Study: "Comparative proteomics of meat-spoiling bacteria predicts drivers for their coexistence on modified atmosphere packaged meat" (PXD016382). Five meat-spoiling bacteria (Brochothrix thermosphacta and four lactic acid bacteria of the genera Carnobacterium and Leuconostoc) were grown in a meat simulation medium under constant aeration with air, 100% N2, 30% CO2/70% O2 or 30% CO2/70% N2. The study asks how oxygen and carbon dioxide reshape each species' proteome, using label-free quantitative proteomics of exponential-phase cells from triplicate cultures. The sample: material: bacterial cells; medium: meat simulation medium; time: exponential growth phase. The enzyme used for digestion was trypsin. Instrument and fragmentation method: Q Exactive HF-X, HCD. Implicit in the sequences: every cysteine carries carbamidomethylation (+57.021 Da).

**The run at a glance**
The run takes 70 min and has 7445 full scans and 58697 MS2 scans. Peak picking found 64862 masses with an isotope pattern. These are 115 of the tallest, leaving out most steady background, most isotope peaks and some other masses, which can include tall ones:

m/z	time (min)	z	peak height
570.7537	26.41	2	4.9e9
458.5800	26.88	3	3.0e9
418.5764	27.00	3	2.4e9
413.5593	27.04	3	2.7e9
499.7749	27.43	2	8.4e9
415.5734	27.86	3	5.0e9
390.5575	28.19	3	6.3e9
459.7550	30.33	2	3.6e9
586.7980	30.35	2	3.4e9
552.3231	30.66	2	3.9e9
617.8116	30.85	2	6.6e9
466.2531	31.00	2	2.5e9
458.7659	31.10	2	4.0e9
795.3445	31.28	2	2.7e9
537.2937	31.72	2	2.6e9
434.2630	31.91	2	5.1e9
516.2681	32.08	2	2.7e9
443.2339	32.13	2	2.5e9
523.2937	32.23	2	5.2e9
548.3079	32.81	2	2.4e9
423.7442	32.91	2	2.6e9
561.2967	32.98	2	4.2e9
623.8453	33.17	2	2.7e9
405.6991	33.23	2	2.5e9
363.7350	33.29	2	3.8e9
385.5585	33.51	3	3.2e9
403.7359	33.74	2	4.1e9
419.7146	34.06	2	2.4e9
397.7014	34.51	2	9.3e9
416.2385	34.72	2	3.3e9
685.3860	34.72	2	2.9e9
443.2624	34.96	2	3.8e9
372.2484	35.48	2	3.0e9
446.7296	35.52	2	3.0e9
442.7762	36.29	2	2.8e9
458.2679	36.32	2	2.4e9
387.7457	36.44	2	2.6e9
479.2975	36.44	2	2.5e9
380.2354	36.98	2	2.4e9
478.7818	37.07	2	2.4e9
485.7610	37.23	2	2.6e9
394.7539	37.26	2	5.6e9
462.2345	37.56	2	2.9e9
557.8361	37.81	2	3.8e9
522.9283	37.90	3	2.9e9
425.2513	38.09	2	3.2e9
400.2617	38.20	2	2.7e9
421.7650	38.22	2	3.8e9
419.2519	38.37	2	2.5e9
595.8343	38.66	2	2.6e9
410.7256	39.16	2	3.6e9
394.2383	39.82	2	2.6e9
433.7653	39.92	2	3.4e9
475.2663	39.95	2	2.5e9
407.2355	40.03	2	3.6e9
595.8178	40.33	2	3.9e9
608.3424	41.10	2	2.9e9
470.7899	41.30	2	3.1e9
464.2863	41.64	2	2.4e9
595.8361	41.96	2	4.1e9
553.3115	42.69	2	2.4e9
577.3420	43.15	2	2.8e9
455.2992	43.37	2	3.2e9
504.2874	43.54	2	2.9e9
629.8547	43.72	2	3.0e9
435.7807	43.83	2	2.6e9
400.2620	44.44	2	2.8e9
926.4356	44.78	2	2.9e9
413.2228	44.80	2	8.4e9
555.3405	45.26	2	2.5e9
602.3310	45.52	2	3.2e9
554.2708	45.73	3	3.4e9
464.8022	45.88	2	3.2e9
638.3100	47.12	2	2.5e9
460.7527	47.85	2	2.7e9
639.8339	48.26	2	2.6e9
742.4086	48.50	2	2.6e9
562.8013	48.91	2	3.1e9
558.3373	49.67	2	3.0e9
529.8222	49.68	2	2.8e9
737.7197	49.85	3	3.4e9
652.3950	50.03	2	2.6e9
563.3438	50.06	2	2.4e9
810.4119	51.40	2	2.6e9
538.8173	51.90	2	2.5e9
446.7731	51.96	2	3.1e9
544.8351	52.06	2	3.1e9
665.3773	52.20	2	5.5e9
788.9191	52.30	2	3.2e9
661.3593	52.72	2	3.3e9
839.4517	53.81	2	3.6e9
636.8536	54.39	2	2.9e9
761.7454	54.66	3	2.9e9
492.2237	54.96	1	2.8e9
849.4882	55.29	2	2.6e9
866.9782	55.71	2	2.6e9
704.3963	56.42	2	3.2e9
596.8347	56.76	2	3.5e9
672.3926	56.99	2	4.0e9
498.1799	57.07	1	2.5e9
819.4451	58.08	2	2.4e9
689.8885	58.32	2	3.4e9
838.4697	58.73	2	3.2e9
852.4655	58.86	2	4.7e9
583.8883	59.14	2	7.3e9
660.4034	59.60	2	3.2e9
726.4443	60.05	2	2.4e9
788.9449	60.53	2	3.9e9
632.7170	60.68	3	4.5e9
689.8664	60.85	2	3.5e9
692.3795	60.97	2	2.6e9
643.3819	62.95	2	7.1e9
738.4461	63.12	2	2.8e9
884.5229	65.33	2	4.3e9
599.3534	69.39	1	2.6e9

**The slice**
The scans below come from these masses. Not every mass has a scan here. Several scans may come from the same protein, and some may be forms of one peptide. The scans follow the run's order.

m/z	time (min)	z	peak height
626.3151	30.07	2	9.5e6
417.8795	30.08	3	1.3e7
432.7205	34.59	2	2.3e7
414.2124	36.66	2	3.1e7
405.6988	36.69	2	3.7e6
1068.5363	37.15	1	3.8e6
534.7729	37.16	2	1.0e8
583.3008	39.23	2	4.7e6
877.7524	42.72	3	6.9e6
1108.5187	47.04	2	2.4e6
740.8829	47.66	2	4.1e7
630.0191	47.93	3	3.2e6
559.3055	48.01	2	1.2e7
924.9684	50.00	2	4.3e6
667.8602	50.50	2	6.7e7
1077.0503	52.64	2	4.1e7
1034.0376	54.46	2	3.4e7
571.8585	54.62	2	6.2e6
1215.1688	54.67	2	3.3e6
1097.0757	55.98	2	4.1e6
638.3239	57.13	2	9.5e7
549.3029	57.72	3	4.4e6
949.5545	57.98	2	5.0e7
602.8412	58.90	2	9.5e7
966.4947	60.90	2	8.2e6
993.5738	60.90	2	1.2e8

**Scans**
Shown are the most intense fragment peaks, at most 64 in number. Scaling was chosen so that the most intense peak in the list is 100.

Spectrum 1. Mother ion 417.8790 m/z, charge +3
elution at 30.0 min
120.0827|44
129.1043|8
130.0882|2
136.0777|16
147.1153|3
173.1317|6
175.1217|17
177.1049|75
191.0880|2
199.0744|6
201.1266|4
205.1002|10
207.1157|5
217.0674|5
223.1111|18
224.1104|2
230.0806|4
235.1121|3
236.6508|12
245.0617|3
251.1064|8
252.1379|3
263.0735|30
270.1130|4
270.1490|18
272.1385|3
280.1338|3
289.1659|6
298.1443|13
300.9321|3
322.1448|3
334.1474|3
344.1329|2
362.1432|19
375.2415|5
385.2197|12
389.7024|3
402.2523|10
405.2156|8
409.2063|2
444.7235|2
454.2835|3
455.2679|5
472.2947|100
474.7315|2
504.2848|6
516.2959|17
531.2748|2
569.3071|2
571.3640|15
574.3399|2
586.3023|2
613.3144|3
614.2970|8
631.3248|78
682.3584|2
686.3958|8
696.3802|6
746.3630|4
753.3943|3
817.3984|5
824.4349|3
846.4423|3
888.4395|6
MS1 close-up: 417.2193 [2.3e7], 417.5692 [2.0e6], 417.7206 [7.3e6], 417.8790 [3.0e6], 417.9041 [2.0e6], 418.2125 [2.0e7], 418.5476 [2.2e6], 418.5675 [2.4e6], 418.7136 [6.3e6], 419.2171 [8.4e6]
Peak labels:
ion	m/z
y1	147.1153
y6	746.3630
y7	817.3984
y7^2+	409.2063
y8	888.4395
y8^2+	444.7235
b2	201.1266
y1-H2O	129.1043
y1-NH3	130.0882
y6-CH4SO	682.3584
y8-CH4SO	824.4349
a2	173.1317
imm Y	136.0777
Match: ISYAASM[Oxidation]DHLK (strong, 85%)
From: Aminotransferase (dapX, A0A2X0QQA9)
Probable second peptide in the scan: M[Oxidation]DVPTVR (2+, m/z 417.22): y1 175.1217, b2 263.0735, b3 362.1432, y3 375.2415, y4 472.2947, y5 571.3640, y6 686.3958

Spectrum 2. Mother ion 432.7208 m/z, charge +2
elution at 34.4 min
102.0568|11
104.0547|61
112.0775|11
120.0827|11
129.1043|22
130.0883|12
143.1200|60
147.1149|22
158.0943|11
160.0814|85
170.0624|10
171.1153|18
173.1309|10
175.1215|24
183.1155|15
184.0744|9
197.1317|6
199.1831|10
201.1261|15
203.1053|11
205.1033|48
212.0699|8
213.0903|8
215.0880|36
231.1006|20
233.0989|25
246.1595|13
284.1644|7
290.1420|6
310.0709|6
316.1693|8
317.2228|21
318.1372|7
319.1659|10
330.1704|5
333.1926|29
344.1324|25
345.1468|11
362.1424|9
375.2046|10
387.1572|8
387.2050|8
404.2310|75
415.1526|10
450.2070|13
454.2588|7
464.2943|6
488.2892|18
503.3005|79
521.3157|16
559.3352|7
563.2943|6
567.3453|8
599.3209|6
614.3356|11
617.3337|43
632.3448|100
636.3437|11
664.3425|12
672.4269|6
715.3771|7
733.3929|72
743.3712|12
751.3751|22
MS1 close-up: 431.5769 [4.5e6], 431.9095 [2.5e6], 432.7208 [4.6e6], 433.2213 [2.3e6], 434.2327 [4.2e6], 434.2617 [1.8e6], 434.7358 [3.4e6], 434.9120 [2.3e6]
Peak labels:
ion	m/z
y1	147.1149
y3	317.2228
y4	464.2943
y5	521.3157
y6	636.3437
y1-H2O	129.1043
y1-NH3	130.0883
b2-NH3	212.0699
imm F	120.0827
Match: NNDGFGLK (strong, 90%)
From: HIT family protein (hinT, A0A1D2KB85)

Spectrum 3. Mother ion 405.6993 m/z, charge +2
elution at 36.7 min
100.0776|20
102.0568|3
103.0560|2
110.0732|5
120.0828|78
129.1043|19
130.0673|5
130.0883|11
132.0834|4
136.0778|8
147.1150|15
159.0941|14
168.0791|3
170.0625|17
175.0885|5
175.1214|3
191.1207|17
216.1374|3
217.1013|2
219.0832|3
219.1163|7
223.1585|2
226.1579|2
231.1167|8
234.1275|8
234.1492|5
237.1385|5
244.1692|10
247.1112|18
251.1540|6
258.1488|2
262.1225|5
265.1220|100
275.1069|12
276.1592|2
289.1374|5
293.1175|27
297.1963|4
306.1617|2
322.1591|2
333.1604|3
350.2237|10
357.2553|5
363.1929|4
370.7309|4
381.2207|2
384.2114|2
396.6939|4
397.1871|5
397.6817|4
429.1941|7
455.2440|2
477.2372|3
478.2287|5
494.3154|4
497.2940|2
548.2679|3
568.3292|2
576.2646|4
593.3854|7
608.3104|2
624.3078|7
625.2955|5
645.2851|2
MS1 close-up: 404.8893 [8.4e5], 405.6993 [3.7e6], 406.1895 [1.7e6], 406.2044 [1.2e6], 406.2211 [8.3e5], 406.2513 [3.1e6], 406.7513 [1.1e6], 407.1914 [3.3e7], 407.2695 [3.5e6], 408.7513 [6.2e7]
Peak labels:
ion	m/z
y1	147.1150
y2	234.1492
y3	381.2207
y1-NH3	130.0883
y2-H2O	216.1374
y4-H2O	477.2372
y4-NH3	478.2287
y5-H2O	624.3078
y5-NH3	625.2955
parent-H2O^2+	396.6939
parent-NH3^2+	397.1871
imm F	120.0828
Match: [Gln->pyro-Glu]-QGFNFSK (strong, 90%)
From: Aldo/keto reductase (CNY62_04575, A0A1D2KM98)

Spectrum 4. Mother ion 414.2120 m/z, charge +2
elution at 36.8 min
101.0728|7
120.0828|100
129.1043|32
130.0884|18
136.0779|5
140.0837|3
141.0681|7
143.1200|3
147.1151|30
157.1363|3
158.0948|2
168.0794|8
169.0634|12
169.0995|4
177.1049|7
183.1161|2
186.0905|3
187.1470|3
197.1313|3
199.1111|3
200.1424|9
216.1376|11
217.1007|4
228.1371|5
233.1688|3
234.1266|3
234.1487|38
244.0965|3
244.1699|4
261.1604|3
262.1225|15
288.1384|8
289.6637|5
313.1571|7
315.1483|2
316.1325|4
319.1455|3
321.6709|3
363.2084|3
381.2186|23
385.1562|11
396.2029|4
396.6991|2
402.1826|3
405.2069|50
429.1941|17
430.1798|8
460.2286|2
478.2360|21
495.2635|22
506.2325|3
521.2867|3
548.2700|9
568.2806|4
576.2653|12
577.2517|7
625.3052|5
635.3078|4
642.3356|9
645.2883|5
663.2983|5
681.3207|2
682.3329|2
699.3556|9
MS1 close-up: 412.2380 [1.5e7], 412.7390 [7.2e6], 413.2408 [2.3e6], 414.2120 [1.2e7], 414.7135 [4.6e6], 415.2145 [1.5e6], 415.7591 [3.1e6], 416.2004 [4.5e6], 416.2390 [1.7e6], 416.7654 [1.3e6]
Relative to scan 3, the neutral mass is about 17.03 Da heavier. Shared peaks include that scan's y1, y2 and y3.
Peak labels:
ion	m/z
y1	147.1151
y2	234.1487
y3	381.2186
y4	495.2635
y5	642.3356
y5^2+	321.6709
y6	699.3556
b2	186.0905
y1-H2O	129.1043
y1-NH3	130.0884
y2-H2O	216.1376
y3-H2O	363.2084
y4-NH3	478.2360
y5-NH3	625.3052
y5-NH3^2+	313.1571
y6-NH3	682.3329
b2-H2O	168.0794
b2-NH3	169.0634
b3-H2O	315.1483
b3-NH3	316.1325
b4-H2O	429.1941
b4-NH3	430.1798
b5-H2O	576.2653
b5-NH3	577.2517
b6-H2O	663.2983
a1	101.0728
a2	158.0948
parent-H2O^2+	405.2069
int(FN-CO)	234.1266
int(FN)	262.1225
int(GFN)	319.1455
imm F	120.0828
Match: QGFNFSK (very strong, 99%)
From: Aldo/keto reductase (CNY62_04575, A0A1D2KM98)

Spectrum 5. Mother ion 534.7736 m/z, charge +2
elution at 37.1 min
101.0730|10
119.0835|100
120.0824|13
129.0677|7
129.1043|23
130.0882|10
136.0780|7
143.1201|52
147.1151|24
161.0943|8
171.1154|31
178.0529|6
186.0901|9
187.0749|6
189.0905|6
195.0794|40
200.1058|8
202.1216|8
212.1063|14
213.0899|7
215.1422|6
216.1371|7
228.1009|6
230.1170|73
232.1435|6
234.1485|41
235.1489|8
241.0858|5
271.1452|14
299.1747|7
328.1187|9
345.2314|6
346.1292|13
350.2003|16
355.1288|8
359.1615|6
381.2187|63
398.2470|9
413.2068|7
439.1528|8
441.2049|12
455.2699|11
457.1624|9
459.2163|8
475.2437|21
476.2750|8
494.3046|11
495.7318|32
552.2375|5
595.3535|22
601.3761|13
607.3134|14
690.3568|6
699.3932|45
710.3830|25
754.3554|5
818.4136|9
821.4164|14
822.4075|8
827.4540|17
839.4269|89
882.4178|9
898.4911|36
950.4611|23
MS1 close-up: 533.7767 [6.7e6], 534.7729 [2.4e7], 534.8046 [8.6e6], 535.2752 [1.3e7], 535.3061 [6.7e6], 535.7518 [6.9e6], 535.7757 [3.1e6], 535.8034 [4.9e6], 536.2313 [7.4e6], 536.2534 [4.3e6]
Peak labels:
ion	m/z
y1	147.1151
y2	234.1485
y3	381.2187
y4	494.3046
y5	595.3535
y6	710.3830
y7	839.4269
b2	230.1170
b3	359.1615
y1-H2O	129.1043
y1-NH3	130.0882
y2-H2O	216.1371
y7-H2O	821.4164
y7-NH3	822.4075
y8-NH3	950.4611
y8-H2O^2+	475.2437
b2-H2O	212.1063
b2-NH3	213.0899
b4-NH3	457.1624
a2	202.1216
int(TI)	215.1422
int(EDT-H2O)	328.1187
int(EDT)	346.1292
int(EDTI)	459.2163
imm Q	101.0730
imm F	120.0824
Match: TQEDTIFSK (very strong, 99%)
From: HIT family protein (hinT, A0A1D2KB85)
Probable second peptide in the scan: AVAGAPFGPGPK (2+, m/z 534.80): b2 171.1154, b4 299.1747, y4 398.2470, y5 455.2699, y7 699.3932, y9 827.4540, y10 898.4911

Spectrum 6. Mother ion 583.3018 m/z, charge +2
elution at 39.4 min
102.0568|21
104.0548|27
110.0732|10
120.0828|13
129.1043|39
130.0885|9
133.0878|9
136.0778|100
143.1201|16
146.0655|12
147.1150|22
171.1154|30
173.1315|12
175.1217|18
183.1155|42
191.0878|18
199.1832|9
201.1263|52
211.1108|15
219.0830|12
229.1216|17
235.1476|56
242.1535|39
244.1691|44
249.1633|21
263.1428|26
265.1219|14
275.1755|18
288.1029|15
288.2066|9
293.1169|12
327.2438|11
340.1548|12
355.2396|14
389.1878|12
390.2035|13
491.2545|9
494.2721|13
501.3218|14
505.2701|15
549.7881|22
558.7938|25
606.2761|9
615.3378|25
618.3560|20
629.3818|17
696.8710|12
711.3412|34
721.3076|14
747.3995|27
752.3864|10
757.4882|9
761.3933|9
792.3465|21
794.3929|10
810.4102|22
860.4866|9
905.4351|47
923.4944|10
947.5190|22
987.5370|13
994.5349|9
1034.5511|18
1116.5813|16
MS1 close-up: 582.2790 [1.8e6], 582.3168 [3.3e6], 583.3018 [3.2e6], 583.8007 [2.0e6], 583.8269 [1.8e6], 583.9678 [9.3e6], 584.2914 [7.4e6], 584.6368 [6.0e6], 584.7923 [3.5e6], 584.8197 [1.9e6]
Peak labels:
ion	m/z
y1	147.1150
y5	505.2701
y6	618.3560
y7	747.3995
y8	860.4866
y9	947.5190
y10	1034.5511
b2	219.0830
y1-H2O	129.1043
y1-NH3	130.0885
y2-NH3	201.1263
b3-H2O	288.1029
a2	191.0878
imm E	102.0568
imm M	104.0548
Match: MSSLEISEAAK (very strong, 99%)
From: Aldo/keto reductase (CNY62_04575, A0A1D2KM98)
Probable second peptide in the scan: EVEYIEDDKQNVIR (3+, m/z 583.97): y1 175.1217, b2 229.1216, y2 288.2066, y4 501.3218, y5 629.3818, y8 987.5370, y9 1116.5813

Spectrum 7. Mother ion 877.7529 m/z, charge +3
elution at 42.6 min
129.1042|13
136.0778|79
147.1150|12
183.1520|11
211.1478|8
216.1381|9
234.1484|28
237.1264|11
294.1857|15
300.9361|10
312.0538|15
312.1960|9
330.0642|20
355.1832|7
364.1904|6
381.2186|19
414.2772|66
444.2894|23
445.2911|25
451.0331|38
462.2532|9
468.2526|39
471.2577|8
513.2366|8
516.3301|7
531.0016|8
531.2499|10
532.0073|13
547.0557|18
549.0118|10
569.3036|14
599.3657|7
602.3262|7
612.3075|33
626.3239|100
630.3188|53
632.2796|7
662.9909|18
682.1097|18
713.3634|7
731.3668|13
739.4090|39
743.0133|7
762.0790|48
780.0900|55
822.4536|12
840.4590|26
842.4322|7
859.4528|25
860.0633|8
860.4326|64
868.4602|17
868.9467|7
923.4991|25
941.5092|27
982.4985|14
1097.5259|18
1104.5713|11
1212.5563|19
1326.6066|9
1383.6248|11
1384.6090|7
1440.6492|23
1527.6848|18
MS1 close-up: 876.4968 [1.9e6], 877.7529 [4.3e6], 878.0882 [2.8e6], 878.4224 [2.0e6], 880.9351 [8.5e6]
Peak labels:
ion	m/z
y1	147.1150
y2	234.1484
y3	381.2186
y4	468.2526
y5	569.3036
y6	626.3239
y7	739.4090
y8	868.4602
y9	982.4985
y10	1097.5259
y11	1212.5563
y12	1326.6066
y13	1383.6248
y14	1440.6492
y15	1527.6848
b5	531.2499
b6	630.3188
b7^2+	364.1904
b8	840.4590
b9	941.5092
b9^2+	471.2577
b10	1104.5713
y1-H2O	129.1042
y2-H2O	216.1381
b5-H2O	513.2366
b6-H2O	612.3075
b7-H2O^2+	355.1832
b8-H2O	822.4536
b9-H2O	923.4991
b9-H2O^2+	462.2532
a6	602.3262
int(PI-CO)	183.1520
int(PI)	211.1478
int(PIT-H2O)	294.1857
int(PIT)	312.1960
imm Y	136.0778
Match: EASKDVPITYSGGNDDNEIGTSFSK (very strong, 99%)
From: phosphoenolpyruvate--glycerone phosphotransferase (dhaM, A0A1D2K391)

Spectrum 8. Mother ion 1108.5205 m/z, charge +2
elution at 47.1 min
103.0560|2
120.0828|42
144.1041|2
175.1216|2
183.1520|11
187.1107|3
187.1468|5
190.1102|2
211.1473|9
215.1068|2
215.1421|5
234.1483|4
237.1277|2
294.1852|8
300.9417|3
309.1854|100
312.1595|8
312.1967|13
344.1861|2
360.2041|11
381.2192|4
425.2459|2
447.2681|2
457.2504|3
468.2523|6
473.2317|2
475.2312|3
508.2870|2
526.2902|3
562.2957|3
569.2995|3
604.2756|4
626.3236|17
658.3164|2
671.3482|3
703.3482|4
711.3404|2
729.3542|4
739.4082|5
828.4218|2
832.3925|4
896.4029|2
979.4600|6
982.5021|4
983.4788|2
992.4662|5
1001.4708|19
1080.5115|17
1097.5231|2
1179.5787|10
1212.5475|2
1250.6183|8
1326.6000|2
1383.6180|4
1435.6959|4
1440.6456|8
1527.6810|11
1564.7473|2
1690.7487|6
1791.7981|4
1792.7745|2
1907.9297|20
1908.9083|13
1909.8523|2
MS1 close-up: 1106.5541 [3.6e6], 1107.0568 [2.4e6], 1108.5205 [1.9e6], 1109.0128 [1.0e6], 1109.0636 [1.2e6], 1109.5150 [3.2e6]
Against scan 7, the neutral mass is about 415.21 Da lighter. Shared peaks include scan 7's y7, y9, y10, y11, y12, y13, y14 and y15. Shifted by that mass: scan 7's b6 to 215.1068 (b2 here), b8 to 425.2459 (b4 here), b9 to 526.2902 (b5 here).
Peak labels:
ion	m/z
y2	234.1483
y3	381.2192
y4	468.2523
y5	569.2995
y6	626.3236
y7	739.4082
y9	982.5021
y10	1097.5231
y11	1212.5475
y12	1326.6000
y13	1383.6180
y14	1440.6456
y15	1527.6810
y16	1690.7487
y17	1791.7981
y17^2+	896.4029
y19^2+	1001.4708
b2	215.1068
b3	312.1595
b4	425.2459
b5	526.2902
y10-NH3	1080.5115
y19-H2O^2+	992.4662
b5-H2O	508.2870
b6-H2O	671.3482
a2	187.1107
int(PIT-H2O)	294.1852
int(PIT)	312.1967
int(PITYS)	562.2957
imm F	120.0828
Match: DVPITYSGGNDDNEIGTSFSK (very strong, 99%)
From: phosphoenolpyruvate--glycerone phosphotransferase (dhaM, A0A1D2K391)

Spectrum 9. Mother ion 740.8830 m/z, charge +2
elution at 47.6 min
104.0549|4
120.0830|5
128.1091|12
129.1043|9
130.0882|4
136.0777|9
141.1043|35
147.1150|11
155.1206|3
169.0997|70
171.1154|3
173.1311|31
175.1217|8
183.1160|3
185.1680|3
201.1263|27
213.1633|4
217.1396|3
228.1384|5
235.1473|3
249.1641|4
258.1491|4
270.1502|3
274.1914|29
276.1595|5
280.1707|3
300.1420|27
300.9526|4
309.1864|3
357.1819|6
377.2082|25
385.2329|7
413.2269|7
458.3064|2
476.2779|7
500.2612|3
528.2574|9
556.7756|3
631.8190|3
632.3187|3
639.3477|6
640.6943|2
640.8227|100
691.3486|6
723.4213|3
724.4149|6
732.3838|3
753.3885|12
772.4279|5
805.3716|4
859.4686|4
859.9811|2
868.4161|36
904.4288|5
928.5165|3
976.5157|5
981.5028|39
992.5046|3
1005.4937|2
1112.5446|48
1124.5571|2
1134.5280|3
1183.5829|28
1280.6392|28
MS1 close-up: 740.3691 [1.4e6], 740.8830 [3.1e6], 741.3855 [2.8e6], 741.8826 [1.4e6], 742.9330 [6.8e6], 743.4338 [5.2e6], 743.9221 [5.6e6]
Peak labels:
ion	m/z
y1	147.1150
y2	276.1595
y3	377.2082
y4	476.2779
y5	639.3477
y6	753.3885
y7	868.4161
y8	981.5028
y9	1112.5446
y9^2+	556.7756
y10	1183.5829
y11	1280.6392
y11^2+	640.8227
y12^2+	691.3486
b2	201.1263
b5	500.2612
b9	1005.4937
y1-H2O	129.1043
y1-NH3	130.0882
y2-H2O	258.1491
y11-H2O^2+	631.8190
b2-H2O	183.1160
b3-H2O	280.1707
a2	173.1311
int(PA-CO)	141.1043
int(PA)	169.0997
int(TPA)	270.1502
int(PAM)	300.1420
int(PAML)	413.2269
int(PAMLD)	528.2574
imm M	104.0549
imm Y	136.0777
y11-H2O^2+ 13C	632.3187
Match: VTPAMLDNYVTEK (very strong, 99%)
From: Aminotransferase (dapX, A0A2X0QQA9)

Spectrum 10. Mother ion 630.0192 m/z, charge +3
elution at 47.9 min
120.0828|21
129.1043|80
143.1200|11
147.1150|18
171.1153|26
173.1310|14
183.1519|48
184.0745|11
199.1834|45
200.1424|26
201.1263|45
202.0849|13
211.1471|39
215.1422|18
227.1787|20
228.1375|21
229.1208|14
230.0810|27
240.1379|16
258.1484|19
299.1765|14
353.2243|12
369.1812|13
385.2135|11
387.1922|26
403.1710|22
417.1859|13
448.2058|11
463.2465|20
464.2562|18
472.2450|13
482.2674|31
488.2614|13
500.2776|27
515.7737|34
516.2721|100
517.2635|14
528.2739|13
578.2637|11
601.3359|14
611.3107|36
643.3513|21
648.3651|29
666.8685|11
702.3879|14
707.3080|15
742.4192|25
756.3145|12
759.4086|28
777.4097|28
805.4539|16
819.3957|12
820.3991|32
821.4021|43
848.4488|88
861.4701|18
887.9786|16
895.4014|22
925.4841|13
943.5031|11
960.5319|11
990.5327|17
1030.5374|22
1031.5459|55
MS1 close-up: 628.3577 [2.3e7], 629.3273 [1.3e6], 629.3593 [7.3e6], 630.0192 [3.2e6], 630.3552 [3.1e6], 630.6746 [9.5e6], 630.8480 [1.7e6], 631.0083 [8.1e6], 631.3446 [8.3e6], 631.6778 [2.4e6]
Peak labels:
ion	m/z
y1	147.1150
y7	805.4539
y9	990.5327
y12^2+	666.8685
y13^2+	702.3879
y14^2+	759.4086
y17^2+	887.9786
b2	171.1153
b3	258.1484
y1-H2O	129.1043
b3-H2O	240.1379
b4-H2O	353.2243
a2	143.1200
Match: LGSLNATLQNASNELSKK (strong, 90%)
From: Putative oligoendopeptidase (BTBSAS_110032, A0A2X0QEI6)

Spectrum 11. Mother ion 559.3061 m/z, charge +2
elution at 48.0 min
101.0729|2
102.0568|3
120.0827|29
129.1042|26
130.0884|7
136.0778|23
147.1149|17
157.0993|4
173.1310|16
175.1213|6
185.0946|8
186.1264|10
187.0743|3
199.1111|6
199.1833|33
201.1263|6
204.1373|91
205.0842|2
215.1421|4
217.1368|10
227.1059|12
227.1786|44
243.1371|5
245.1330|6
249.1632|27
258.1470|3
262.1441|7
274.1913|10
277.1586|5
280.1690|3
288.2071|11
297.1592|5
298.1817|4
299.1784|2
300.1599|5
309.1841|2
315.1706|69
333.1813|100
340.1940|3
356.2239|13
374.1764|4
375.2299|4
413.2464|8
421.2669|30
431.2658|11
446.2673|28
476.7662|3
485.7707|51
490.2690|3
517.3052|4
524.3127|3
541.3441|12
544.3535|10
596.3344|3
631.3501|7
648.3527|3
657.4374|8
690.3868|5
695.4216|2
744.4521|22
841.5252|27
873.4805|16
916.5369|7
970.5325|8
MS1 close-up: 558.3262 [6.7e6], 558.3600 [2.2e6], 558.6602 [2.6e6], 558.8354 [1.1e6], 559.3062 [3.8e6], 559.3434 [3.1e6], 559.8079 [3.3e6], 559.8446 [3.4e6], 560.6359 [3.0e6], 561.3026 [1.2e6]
Peak labels:
ion	m/z
y1	147.1149
y2	262.1441
y3	375.2299
y4	446.2673
y5	517.3052
y6	631.3501
y8	873.4805
y9	970.5325
y9^2+	485.7707
b2	245.1330
b3	374.1764
y1-H2O	129.1042
y1-NH3	130.0884
y9-H2O^2+	476.7662
a2	217.1368
int(LNA)	299.1784
int(ALD)	300.1599
int(PEL)	340.1940
imm E	102.0568
imm F	120.0827
Match: FPELNAALDK (very strong, 99%)
From: Aldo/keto reductase (CNY62_04575, A0A1D2KM98)

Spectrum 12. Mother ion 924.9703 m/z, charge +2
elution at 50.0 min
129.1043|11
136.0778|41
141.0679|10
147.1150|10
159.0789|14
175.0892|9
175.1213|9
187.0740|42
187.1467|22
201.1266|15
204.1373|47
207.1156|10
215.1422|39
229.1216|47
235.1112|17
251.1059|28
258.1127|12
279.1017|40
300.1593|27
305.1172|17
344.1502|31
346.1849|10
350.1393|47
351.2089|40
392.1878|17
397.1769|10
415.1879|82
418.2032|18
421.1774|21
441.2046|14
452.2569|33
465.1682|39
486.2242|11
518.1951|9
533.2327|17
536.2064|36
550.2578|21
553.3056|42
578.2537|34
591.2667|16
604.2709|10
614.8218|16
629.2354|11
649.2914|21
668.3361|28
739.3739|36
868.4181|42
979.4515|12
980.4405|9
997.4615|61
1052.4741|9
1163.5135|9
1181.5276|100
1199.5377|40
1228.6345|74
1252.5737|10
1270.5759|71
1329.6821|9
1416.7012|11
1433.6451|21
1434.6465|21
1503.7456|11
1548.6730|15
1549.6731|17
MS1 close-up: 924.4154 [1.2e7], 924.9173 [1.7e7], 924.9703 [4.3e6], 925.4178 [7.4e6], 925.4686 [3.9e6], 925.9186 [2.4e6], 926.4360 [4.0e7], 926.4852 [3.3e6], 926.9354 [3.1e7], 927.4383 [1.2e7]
Peak labels:
ion	m/z
y1	175.1213
y11	1228.6345
y11^2+	614.8218
y12	1329.6821
y14	1503.7456
b2	215.1422
b3	346.1849
a2	187.1467
Match: TLMSSTPVQDDISLADR (strong, 90%)
From: Dicarboxylate/amino acid:cation symporter (CNY62_04585, A0A1D2LYH1)

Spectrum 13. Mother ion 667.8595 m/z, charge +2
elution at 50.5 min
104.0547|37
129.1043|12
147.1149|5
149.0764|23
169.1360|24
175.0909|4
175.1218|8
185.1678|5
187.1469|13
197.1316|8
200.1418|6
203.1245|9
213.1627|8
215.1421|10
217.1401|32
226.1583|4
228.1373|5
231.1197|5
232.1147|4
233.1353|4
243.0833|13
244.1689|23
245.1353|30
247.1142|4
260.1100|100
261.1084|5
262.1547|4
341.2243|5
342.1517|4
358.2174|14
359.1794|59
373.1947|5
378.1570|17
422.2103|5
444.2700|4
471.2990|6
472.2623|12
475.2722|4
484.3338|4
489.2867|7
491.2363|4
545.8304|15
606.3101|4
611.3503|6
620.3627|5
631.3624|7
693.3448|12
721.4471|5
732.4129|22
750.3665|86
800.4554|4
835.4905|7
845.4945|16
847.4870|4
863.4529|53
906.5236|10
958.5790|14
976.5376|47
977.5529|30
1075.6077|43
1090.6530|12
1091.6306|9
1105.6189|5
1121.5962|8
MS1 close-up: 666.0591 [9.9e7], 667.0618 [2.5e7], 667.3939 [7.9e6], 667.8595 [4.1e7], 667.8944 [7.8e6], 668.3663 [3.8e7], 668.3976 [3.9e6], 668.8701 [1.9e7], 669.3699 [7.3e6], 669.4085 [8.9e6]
Peak labels:
ion	m/z
y1	175.1218
y2	262.1547
y4	475.2722
y5	606.3101
y6	693.3448
y7	750.3665
y8	863.4529
y9	976.5376
y10	1075.6077
b2	260.1100
b3	359.1794
b4	472.2623
b2-NH3	243.0833
b3-NH3	342.1517
a2	232.1147
a4	444.2700
int(VL-CO)	185.1678
int(QV-CO)	200.1418
int(VL)	213.1627
int(QV)	228.1373
int(QVL)	341.2243
imm M	104.0547
Match: MQVLLGSMNVSR (very strong, 99%)
From: Aldo/keto reductase (CNY62_04575, A0A1D2KM98)

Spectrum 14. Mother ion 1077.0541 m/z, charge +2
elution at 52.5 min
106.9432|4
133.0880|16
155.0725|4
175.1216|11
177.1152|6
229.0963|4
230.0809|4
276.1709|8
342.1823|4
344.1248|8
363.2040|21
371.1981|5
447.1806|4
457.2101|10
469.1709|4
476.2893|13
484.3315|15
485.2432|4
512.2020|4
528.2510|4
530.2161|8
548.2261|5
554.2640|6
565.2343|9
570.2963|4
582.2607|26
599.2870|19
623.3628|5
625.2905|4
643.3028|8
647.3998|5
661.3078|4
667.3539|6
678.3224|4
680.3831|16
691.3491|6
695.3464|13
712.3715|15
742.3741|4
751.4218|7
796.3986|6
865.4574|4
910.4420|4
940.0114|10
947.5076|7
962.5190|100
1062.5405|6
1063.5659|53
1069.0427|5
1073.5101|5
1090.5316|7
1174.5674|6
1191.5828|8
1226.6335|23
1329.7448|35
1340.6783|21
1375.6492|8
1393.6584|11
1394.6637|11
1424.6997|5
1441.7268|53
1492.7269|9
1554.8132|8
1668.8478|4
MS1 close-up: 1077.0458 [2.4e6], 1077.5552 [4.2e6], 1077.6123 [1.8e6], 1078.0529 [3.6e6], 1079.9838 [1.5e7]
Peak labels:
ion	m/z
y1	175.1216
y2	276.1709
y3	363.2040
y4	476.2893
y5	623.3628
y6	680.3831
y7	751.4218
y8	865.4574
y9	962.5190
y10	1063.5659
y11	1226.6335
y12	1340.6783
y13	1441.7268
y14	1554.8132
y15	1668.8478
b4	371.1981
b5	485.2432
b6	599.2870
b7	712.3715
b10	1090.5316
b11	1191.5828
y13-NH3	1424.6997
b6-NH3	582.2607
b7-NH3	695.3464
b8-NH3	796.3986
b9-NH3	910.4420
b10-NH3	1073.5101
a10	1062.5405
int(NN)	229.0963
int(DN)	230.0809
int(NNI)	342.1823
int(DNN)	344.1248
int(IDNN)	457.2101
Match: AAIDNNITNYTPNAGFLSTR (very strong, 99%)
From: Aminotransferase (dapX, A0A2X0QQA9)

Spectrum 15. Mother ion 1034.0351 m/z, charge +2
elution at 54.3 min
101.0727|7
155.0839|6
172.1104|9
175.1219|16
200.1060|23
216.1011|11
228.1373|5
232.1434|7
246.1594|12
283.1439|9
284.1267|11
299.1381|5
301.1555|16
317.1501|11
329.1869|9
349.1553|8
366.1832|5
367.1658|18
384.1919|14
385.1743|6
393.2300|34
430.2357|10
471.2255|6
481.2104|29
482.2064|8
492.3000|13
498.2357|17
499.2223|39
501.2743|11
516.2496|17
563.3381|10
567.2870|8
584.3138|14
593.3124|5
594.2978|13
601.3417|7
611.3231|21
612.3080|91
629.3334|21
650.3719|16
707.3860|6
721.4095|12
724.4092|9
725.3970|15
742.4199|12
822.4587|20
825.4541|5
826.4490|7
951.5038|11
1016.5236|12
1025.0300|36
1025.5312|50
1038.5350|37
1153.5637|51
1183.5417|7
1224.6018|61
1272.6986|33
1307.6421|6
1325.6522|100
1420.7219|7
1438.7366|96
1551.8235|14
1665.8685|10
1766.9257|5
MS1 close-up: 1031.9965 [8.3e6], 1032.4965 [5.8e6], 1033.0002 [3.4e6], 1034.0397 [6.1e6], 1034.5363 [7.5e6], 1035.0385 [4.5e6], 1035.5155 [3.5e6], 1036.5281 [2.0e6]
Peak labels:
ion	m/z
y1	175.1219
y2	246.1594
y3	393.2300
y4	492.3000
y5	563.3381
y6	650.3719
y7	721.4095
y8	822.4587
y9	951.5038
y10	1038.5350
y11	1153.5637
y12	1224.6018
y13	1325.6522
y14	1438.7366
y15	1551.8235
y16	1665.8685
y17	1766.9257
b2	200.1060
b3	301.1555
b5	516.2496
b6	629.3334
b7	742.4199
y13-H2O	1307.6421
y14-H2O	1420.7219
b3-H2O	283.1439
b3-NH3	284.1267
b4-H2O	384.1919
b4-NH3	385.1743
b5-H2O	498.2357
b5-NH3	499.2223
b6-H2O	611.3231
b6-NH3	612.3080
b7-H2O	724.4092
b7-NH3	725.3970
b8-H2O	825.4541
b8-NH3	826.4490
a1	101.0727
a2	172.1104
a6	601.3417
parent-H2O^2+	1025.0300
parent-NH3^2+	1025.5312
int(TN)	216.1011
int(NI)	228.1373
int(TTN-H2O)	299.1381
int(TTN)	317.1501
int(TNI)	329.1869
int(TTNI)	430.2357
Match: QATTNILTADSETASAVFAR (very strong, 99%)
From: HIT family protein (hinT, A0A1D2KB85)

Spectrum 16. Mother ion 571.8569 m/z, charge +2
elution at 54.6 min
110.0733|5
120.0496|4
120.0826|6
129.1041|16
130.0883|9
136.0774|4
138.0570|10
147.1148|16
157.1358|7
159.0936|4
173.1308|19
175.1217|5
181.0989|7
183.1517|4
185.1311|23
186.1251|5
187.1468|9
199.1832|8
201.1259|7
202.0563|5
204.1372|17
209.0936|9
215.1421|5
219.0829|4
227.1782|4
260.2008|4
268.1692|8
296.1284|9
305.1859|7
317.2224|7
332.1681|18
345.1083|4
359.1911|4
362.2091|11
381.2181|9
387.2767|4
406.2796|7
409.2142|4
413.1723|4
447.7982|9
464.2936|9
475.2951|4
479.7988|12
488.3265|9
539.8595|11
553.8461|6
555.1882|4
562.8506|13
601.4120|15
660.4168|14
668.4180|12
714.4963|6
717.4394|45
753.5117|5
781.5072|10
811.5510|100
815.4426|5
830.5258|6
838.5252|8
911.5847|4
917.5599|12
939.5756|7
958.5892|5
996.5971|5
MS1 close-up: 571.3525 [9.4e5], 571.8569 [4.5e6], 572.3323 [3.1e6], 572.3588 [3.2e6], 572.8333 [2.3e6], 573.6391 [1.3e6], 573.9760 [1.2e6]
Peak labels:
ion	m/z
y1	175.1217
y3	387.2767
y4	488.3265
y5	601.4120
y6	714.4963
y7	811.5510
y7^2+	406.2796
y8	958.5892
y8^2+	479.7988
b2	185.1311
b3	332.1681
y8-CH4SO^2+	447.7982
b3-CH4SO	268.1692
a2	157.1358
parent-CH4SO^2+	539.8595
parent-H2O^2+	562.8506
Match: IAM[Oxidation]PILTVLR (strong, 90%)
From: DoxX family protein (BTBSAS_100003, A0A2X0QCK2)

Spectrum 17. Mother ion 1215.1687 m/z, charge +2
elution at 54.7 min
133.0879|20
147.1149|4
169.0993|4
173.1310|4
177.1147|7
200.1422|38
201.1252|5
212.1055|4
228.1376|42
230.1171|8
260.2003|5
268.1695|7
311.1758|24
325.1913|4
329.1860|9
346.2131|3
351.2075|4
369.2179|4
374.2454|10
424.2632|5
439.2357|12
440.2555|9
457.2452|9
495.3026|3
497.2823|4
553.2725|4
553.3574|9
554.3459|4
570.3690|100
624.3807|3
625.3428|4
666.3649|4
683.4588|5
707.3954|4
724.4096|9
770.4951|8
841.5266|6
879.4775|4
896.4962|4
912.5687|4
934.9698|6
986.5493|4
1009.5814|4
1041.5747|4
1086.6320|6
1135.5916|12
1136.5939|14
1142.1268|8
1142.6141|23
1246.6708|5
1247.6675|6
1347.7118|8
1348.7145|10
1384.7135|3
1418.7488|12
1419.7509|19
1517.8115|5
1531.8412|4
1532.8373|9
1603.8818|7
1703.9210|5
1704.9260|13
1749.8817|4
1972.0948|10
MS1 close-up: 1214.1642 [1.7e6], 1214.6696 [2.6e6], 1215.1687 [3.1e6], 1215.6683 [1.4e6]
Peak labels:
ion	m/z
y1	147.1149
y2	260.2003
y3	374.2454
y5	570.3690
y6	683.4588
y7	770.4951
y8	841.5266
y9	912.5687
y11	1086.6320
y12	1246.6708
y13	1347.7118
y14	1418.7488
y15	1531.8412
y17	1703.9210
b2	228.1376
b3	329.1860
b4	457.2452
b6	625.3428
b7	724.4096
b9	896.4962
b10	1009.5814
b3-H2O	311.1758
b4-H2O	439.2357
b9-NH3	879.4775
a2	200.1422
int(PA)	169.0993
int(VT-CO)	173.1310
int(VT)	201.1252
int(TQ-H2O)	212.1055
int(TQ)	230.1171
int(PAV)	268.1695
int(PAVT)	369.2179
int(IPVN)	424.2632
int(ITQP)	440.2555
y12 13C	1247.6675
y13 13C	1348.7145
y14 13C	1419.7509
y15 13C	1532.8373
y17 13C	1704.9260
Match: NITQPAVTAIATCSSAASIPVNLK via the M+2 peak (very strong, 99%)
From: Dicarboxylate/amino acid:cation symporter (CNY62_04585, A0A1D2LYH1)

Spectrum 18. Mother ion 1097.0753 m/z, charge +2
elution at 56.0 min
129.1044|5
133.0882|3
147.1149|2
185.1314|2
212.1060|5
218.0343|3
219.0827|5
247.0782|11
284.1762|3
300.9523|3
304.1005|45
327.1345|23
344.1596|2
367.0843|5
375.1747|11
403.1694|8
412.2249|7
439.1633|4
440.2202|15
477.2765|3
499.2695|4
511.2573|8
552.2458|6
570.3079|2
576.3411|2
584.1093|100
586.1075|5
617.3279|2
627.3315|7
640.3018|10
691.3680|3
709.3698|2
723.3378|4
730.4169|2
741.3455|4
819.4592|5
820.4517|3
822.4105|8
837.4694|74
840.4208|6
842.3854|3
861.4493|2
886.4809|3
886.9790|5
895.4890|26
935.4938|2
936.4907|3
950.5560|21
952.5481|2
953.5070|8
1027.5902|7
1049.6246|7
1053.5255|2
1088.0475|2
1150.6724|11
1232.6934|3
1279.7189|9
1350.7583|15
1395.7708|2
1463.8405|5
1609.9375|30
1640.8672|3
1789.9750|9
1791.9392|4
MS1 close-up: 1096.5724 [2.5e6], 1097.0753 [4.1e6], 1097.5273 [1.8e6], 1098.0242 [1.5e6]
Peak labels:
ion	m/z
y1	147.1149
y2	284.1762
y4	499.2695
y5	570.3079
y6	627.3315
y8	837.4694
y9	950.5560
y10	1049.6246
y11	1150.6724
y12	1279.7189
y13	1350.7583
y14	1463.8405
y17	1789.9750
y17^2+	895.4890
b2	247.0782
b3	304.1005
b4	403.1694
b8	842.3854
y1-H2O	129.1044
y8-H2O	819.4592
y17-H2O^2+	886.4809
y17-NH3^2+	886.9790
a2	219.0827
a4	375.1747
parent-NH3^2+	1088.0475
int(IA)	185.1314
int(PN)	212.1060
int(PND)	327.1345
int(GANT)	344.1596
int(PNDI)	440.2202
int(PNDIA)	511.2573
int(PNDIAE)	640.3018
Match: DMGVPNDIAETVIPLGANTHK via the M+1 peak (very strong, 99%)
From: Dicarboxylate/amino acid:cation symporter (CNY62_04585, A0A1D2LYH1)

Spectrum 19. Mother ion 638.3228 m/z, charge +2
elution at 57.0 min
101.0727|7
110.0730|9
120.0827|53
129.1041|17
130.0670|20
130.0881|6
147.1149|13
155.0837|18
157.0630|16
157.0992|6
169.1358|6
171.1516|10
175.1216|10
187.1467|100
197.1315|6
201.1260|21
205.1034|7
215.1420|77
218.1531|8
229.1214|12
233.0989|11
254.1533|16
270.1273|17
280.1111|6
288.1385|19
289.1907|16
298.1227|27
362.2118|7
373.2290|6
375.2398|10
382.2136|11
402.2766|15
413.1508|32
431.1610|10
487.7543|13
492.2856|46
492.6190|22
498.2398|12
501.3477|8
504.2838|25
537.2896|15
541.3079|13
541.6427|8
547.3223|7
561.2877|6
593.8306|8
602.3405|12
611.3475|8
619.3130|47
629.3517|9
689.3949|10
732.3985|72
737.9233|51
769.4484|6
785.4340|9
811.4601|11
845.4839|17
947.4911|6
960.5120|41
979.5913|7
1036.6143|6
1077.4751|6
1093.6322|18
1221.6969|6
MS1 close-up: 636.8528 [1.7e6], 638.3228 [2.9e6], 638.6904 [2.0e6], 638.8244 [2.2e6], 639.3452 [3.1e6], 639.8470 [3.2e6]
Peak labels:
ion	m/z
y1	175.1216
y3	375.2398
y4	504.2838
y5	619.3130
y6	732.3985
y7	845.4839
y8	960.5120
b3	431.1610
b2-H2O	298.1227
b3-H2O	413.1508
a2	288.1385
Match: EWDILDESLR (very strong, 99%)
From: Putative oligoendopeptidase (BTBSAS_110032, A0A2X0QEI6)

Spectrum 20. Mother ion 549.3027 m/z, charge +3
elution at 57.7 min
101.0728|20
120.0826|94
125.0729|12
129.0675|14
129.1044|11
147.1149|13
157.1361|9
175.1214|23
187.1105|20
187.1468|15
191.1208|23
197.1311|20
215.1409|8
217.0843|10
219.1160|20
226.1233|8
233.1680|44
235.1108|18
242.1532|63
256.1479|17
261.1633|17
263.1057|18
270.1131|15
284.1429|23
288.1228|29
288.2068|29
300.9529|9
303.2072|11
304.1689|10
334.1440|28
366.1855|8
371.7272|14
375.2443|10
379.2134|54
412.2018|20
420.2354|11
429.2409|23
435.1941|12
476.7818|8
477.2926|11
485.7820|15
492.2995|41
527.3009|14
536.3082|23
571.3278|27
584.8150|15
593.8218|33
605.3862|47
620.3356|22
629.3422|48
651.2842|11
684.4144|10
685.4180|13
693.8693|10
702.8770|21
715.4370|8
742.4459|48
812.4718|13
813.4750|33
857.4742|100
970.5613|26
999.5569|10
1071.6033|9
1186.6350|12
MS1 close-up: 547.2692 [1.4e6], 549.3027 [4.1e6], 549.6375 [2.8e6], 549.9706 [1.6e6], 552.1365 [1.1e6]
Peak labels:
ion	m/z
y1	175.1214
y3	379.2134
y4	492.2995
y5	605.3862
y6	742.4459
y6^2+	371.7272
y7	857.4742
y7^2+	429.2409
y8	970.5613
y8^2+	485.7820
y9	1071.6033
y9^2+	536.3082
y10	1186.6350
y10^2+	593.8218
y11^2+	629.3422
y12^2+	702.8770
b2	129.0675
b3	242.1532
y9-H2O^2+	527.3009
y10-H2O^2+	584.8150
y11-H2O^2+	620.3356
y12-H2O^2+	693.8693
a2	101.0728
int(TL-CO)	187.1468
int(FA-CO)	191.1208
int(TL-H2O)	197.1311
int(TL)	215.1409
int(DT)	217.0843
int(FA)	219.1160
int(LF-CO)	233.1680
int(LF)	261.1633
int(ADT-H2O)	270.1131
int(ADT)	288.1228
int(FAD)	334.1440
int(FADT)	435.1941
imm F	120.0826
Match: GALFADTLN[Deamidated]HLIGFR (very strong, 99%)
From: Putative oligoendopeptidase (BTBSAS_110032, A0A2X0QEI6)

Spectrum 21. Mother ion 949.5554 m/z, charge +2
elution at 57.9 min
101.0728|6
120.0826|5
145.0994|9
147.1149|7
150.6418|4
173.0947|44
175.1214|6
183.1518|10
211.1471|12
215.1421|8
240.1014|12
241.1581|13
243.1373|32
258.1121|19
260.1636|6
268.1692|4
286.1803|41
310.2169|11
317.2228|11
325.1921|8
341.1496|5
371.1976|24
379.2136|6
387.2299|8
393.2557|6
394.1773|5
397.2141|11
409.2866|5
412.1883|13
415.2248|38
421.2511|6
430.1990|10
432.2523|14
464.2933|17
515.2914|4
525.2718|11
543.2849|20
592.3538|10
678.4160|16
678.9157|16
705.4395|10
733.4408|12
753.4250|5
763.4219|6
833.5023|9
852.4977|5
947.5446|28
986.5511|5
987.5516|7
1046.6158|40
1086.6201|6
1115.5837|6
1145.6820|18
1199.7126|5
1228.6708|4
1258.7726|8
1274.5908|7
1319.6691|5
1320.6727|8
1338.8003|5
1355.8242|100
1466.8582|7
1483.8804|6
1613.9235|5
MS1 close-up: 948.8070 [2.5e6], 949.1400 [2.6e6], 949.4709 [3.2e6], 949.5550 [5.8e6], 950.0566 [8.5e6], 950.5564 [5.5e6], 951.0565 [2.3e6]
Peak labels:
ion	m/z
y1	147.1149
y3	317.2228
y4	464.2933
y5	592.3538
y6	705.4395
y7	833.5023
y8	947.5446
y9	1046.6158
y10	1145.6820
y11	1258.7726
y12	1355.8242
y12^2+	678.4160
y13	1483.8804
b2	173.0947
b3	286.1803
b4	415.2248
b5	543.2849
b7	753.4250
b8	852.4977
y12-NH3	1338.8003
y13-NH3	1466.8582
b3-H2O	268.1692
b4-H2O	397.2141
b5-H2O	525.2718
a2	145.0994
a4	387.2299
a5	515.2914
int(PL-CO)	183.1518
int(PL)	211.1471
int(IE-CO)	215.1421
int(EQ-H2O)	240.1014
int(IE)	243.1373
int(EQ)	258.1121
int(PLV)	310.2169
int(IEQ)	371.1976
int(PLVV)	409.2866
imm Q	101.0728
imm F	120.0826
y12^2+ 13C	678.9157
Match: TAIEQPLVVNQLQFGLK (very strong, 99%)
From: Aldo/keto reductase (CNY62_04575, A0A1D2KM98)

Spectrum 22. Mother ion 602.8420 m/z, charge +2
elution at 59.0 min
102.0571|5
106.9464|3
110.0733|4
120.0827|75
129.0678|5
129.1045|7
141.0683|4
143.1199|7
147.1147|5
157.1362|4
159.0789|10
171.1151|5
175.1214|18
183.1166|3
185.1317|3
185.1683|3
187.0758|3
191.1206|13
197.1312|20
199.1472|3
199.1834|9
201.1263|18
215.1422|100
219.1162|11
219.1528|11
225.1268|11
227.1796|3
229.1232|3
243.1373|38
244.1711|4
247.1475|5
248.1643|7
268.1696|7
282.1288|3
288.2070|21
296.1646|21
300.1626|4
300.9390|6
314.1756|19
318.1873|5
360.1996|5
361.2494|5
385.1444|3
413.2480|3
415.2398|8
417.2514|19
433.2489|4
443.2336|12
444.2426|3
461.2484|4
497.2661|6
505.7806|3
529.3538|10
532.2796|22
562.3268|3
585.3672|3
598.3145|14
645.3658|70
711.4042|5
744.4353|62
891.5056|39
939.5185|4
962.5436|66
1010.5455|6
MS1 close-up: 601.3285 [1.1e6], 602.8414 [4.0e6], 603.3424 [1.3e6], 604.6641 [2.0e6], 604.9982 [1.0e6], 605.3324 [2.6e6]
Peak labels:
ion	m/z
y1	175.1214
y2	288.2070
y3	417.2514
y4	532.2796
y5	645.3658
y6	744.4353
y7	891.5056
y8	962.5436
b2	243.1373
b3	314.1756
b4	461.2484
b2-H2O	225.1268
b3-H2O	296.1646
b4-H2O	443.2336
a1	102.0571
a2	215.1422
a4	433.2489
int(IA-CO)	157.1362
int(IA)	185.1317
int(AF-CO)	191.1206
int(LD-CO)	201.1263
int(AF)	219.1162
int(FV-CO)	219.1528
int(LD)	229.1232
int(FV)	247.1475
int(AFV)	318.1873
imm F	120.0827
Match: EIAFVLDELR (very strong, 99%)
From: Putative oligoendopeptidase (BTBSAS_110032, A0A2X0QEI6)

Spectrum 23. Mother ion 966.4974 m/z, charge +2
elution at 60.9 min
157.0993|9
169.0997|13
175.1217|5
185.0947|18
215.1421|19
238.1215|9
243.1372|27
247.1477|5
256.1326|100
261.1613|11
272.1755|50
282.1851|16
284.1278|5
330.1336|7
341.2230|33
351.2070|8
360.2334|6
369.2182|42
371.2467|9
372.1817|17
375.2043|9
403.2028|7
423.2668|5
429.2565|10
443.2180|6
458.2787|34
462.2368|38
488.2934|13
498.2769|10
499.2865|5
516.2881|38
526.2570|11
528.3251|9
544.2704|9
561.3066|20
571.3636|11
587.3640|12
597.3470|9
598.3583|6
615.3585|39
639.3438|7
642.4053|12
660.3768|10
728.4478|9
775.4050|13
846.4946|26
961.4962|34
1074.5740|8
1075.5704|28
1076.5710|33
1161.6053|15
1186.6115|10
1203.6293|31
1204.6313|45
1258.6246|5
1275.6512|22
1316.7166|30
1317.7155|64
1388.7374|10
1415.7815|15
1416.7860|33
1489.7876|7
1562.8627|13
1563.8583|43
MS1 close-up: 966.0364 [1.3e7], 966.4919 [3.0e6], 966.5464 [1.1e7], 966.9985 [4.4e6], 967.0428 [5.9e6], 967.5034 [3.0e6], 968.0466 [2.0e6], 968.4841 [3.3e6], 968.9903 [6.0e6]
Peak labels:
ion	m/z
y2	261.1613
y3	375.2043
y4	462.2368
y5	561.3066
y6	660.3768
y7	775.4050
y8	961.4962
y9	1074.5740
y10	1161.6053
y11	1275.6512
y12	1388.7374
y13	1489.7876
b2	243.1372
b3	372.1817
b4	443.2180
b5	544.2704
y11-NH3	1258.6246
b5-H2O	526.2570
b6-H2O	639.3438
a2	215.1421
int(EEA)	330.1336
Match: LEEATLNSIWDVVSNNK (strong, 90%)
From: Putative oligoendopeptidase (BTBSAS_110032, A0A2X0QEI6)
Probable second peptide in the scan: SPAIFVIQNNGFAISVPR (2+, m/z 965.55): y1 175.1217, b2 185.0947, b3 256.1326, y2 272.1755, b4 369.2182, y3 371.2467, y4 458.2787, b5 516.2881, y5 571.3636, b6 615.3585, y6 642.4053, b7 728.4478, y8 846.4946

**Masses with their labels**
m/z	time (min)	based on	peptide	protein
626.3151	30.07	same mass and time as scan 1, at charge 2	ISYAASM[Oxidation]DHLK	dapX
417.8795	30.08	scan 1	ISYAASM[Oxidation]DHLK	dapX
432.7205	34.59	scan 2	NNDGFGLK	hinT
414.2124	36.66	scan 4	QGFNFSK	Aldo/keto reductase (A0A1D2KM98)
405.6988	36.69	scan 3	[Gln->pyro-Glu]-QGFNFSK	Aldo/keto reductase (A0A1D2KM98)
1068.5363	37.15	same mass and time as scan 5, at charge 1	TQEDTIFSK	hinT
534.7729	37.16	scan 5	TQEDTIFSK	hinT
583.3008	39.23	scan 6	MSSLEISEAAK	Aldo/keto reductase (A0A1D2KM98)
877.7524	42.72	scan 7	EASKDVPITYSGGNDDNEIGTSFSK	dhaM
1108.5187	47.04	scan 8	DVPITYSGGNDDNEIGTSFSK	dhaM
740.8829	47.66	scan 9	VTPAMLDNYVTEK	dapX
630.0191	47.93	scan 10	LGSLNATLQNASNELSKK	Putative oligoendopeptidase (A0A2X0QEI6)
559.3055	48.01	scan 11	FPELNAALDK	Aldo/keto reductase (A0A1D2KM98)
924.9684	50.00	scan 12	TLMSSTPVQDDISLADR	Dicarboxylate/amino acid:cation symporter (A0A1D2LYH1)
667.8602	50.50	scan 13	MQVLLGSMNVSR	Aldo/keto reductase (A0A1D2KM98)
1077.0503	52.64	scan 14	AAIDNNITNYTPNAGFLSTR	dapX
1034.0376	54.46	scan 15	QATTNILTADSETASAVFAR	hinT
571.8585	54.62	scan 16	IAM[Oxidation]PILTVLR	DoxX family protein (A0A2X0QCK2)
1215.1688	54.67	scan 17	NITQPAVTAIATCSSAASIPVNLK via the M+2 peak	Dicarboxylate/amino acid:cation symporter (A0A1D2LYH1)
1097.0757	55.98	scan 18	DMGVPNDIAETVIPLGANTHK via the M+1 peak	Dicarboxylate/amino acid:cation symporter (A0A1D2LYH1)
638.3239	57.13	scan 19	EWDILDESLR	Putative oligoendopeptidase (A0A2X0QEI6)
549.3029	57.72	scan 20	GALFADTLN[Deamidated]HLIGFR	Putative oligoendopeptidase (A0A2X0QEI6)
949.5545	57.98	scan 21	TAIEQPLVVNQLQFGLK	Aldo/keto reductase (A0A1D2KM98)
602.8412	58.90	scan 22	EIAFVLDELR	Putative oligoendopeptidase (A0A2X0QEI6)
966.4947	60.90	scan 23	LEEATLNSIWDVVSNNK	Putative oligoendopeptidase (A0A2X0QEI6)
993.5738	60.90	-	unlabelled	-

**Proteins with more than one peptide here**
- Scans 1, 9 and 14: 3 peptides of Aminotransferase (dapX, A0A2X0QQA9). These scans cover residues 52-71, 149-161 and 360-370 of its 384 residues.
- Scans 2, 5 and 15: 3 peptides of HIT family protein (hinT, A0A1D2KB85). These scans cover residues 2-10, 47-66 and 112-119 of its 144 residues.
- Scans 3, 4, 6, 11, 13 and 21: 5 peptides of Aldo/keto reductase (CNY62_04575, A0A1D2KM98). These scans cover residues 23-33, 86-92, 159-175, 231-240 and 264-275 of its 304 residues.
- Scans 7 and 8: 2 peptides of phosphoenolpyruvate--glycerone phosphotransferase (dhaM, A0A1D2K391). These scans cover residues 25-49 of its 123 residues.
- Scans 10, 19, 20, 22 and 23: 5 peptides of Putative oligoendopeptidase (BTBSAS_110032, A0A2X0QEI6). These scans cover residues 95-112, 132-141, 224-238, 246-255 and 259-275 of its 595 residues.
- Scans 12, 17 and 18: 3 peptides of Dicarboxylate/amino acid:cation symporter (CNY62_04585, A0A1D2LYH1). These scans cover residues 113-129, 255-278 and 282-302 of its 417 residues.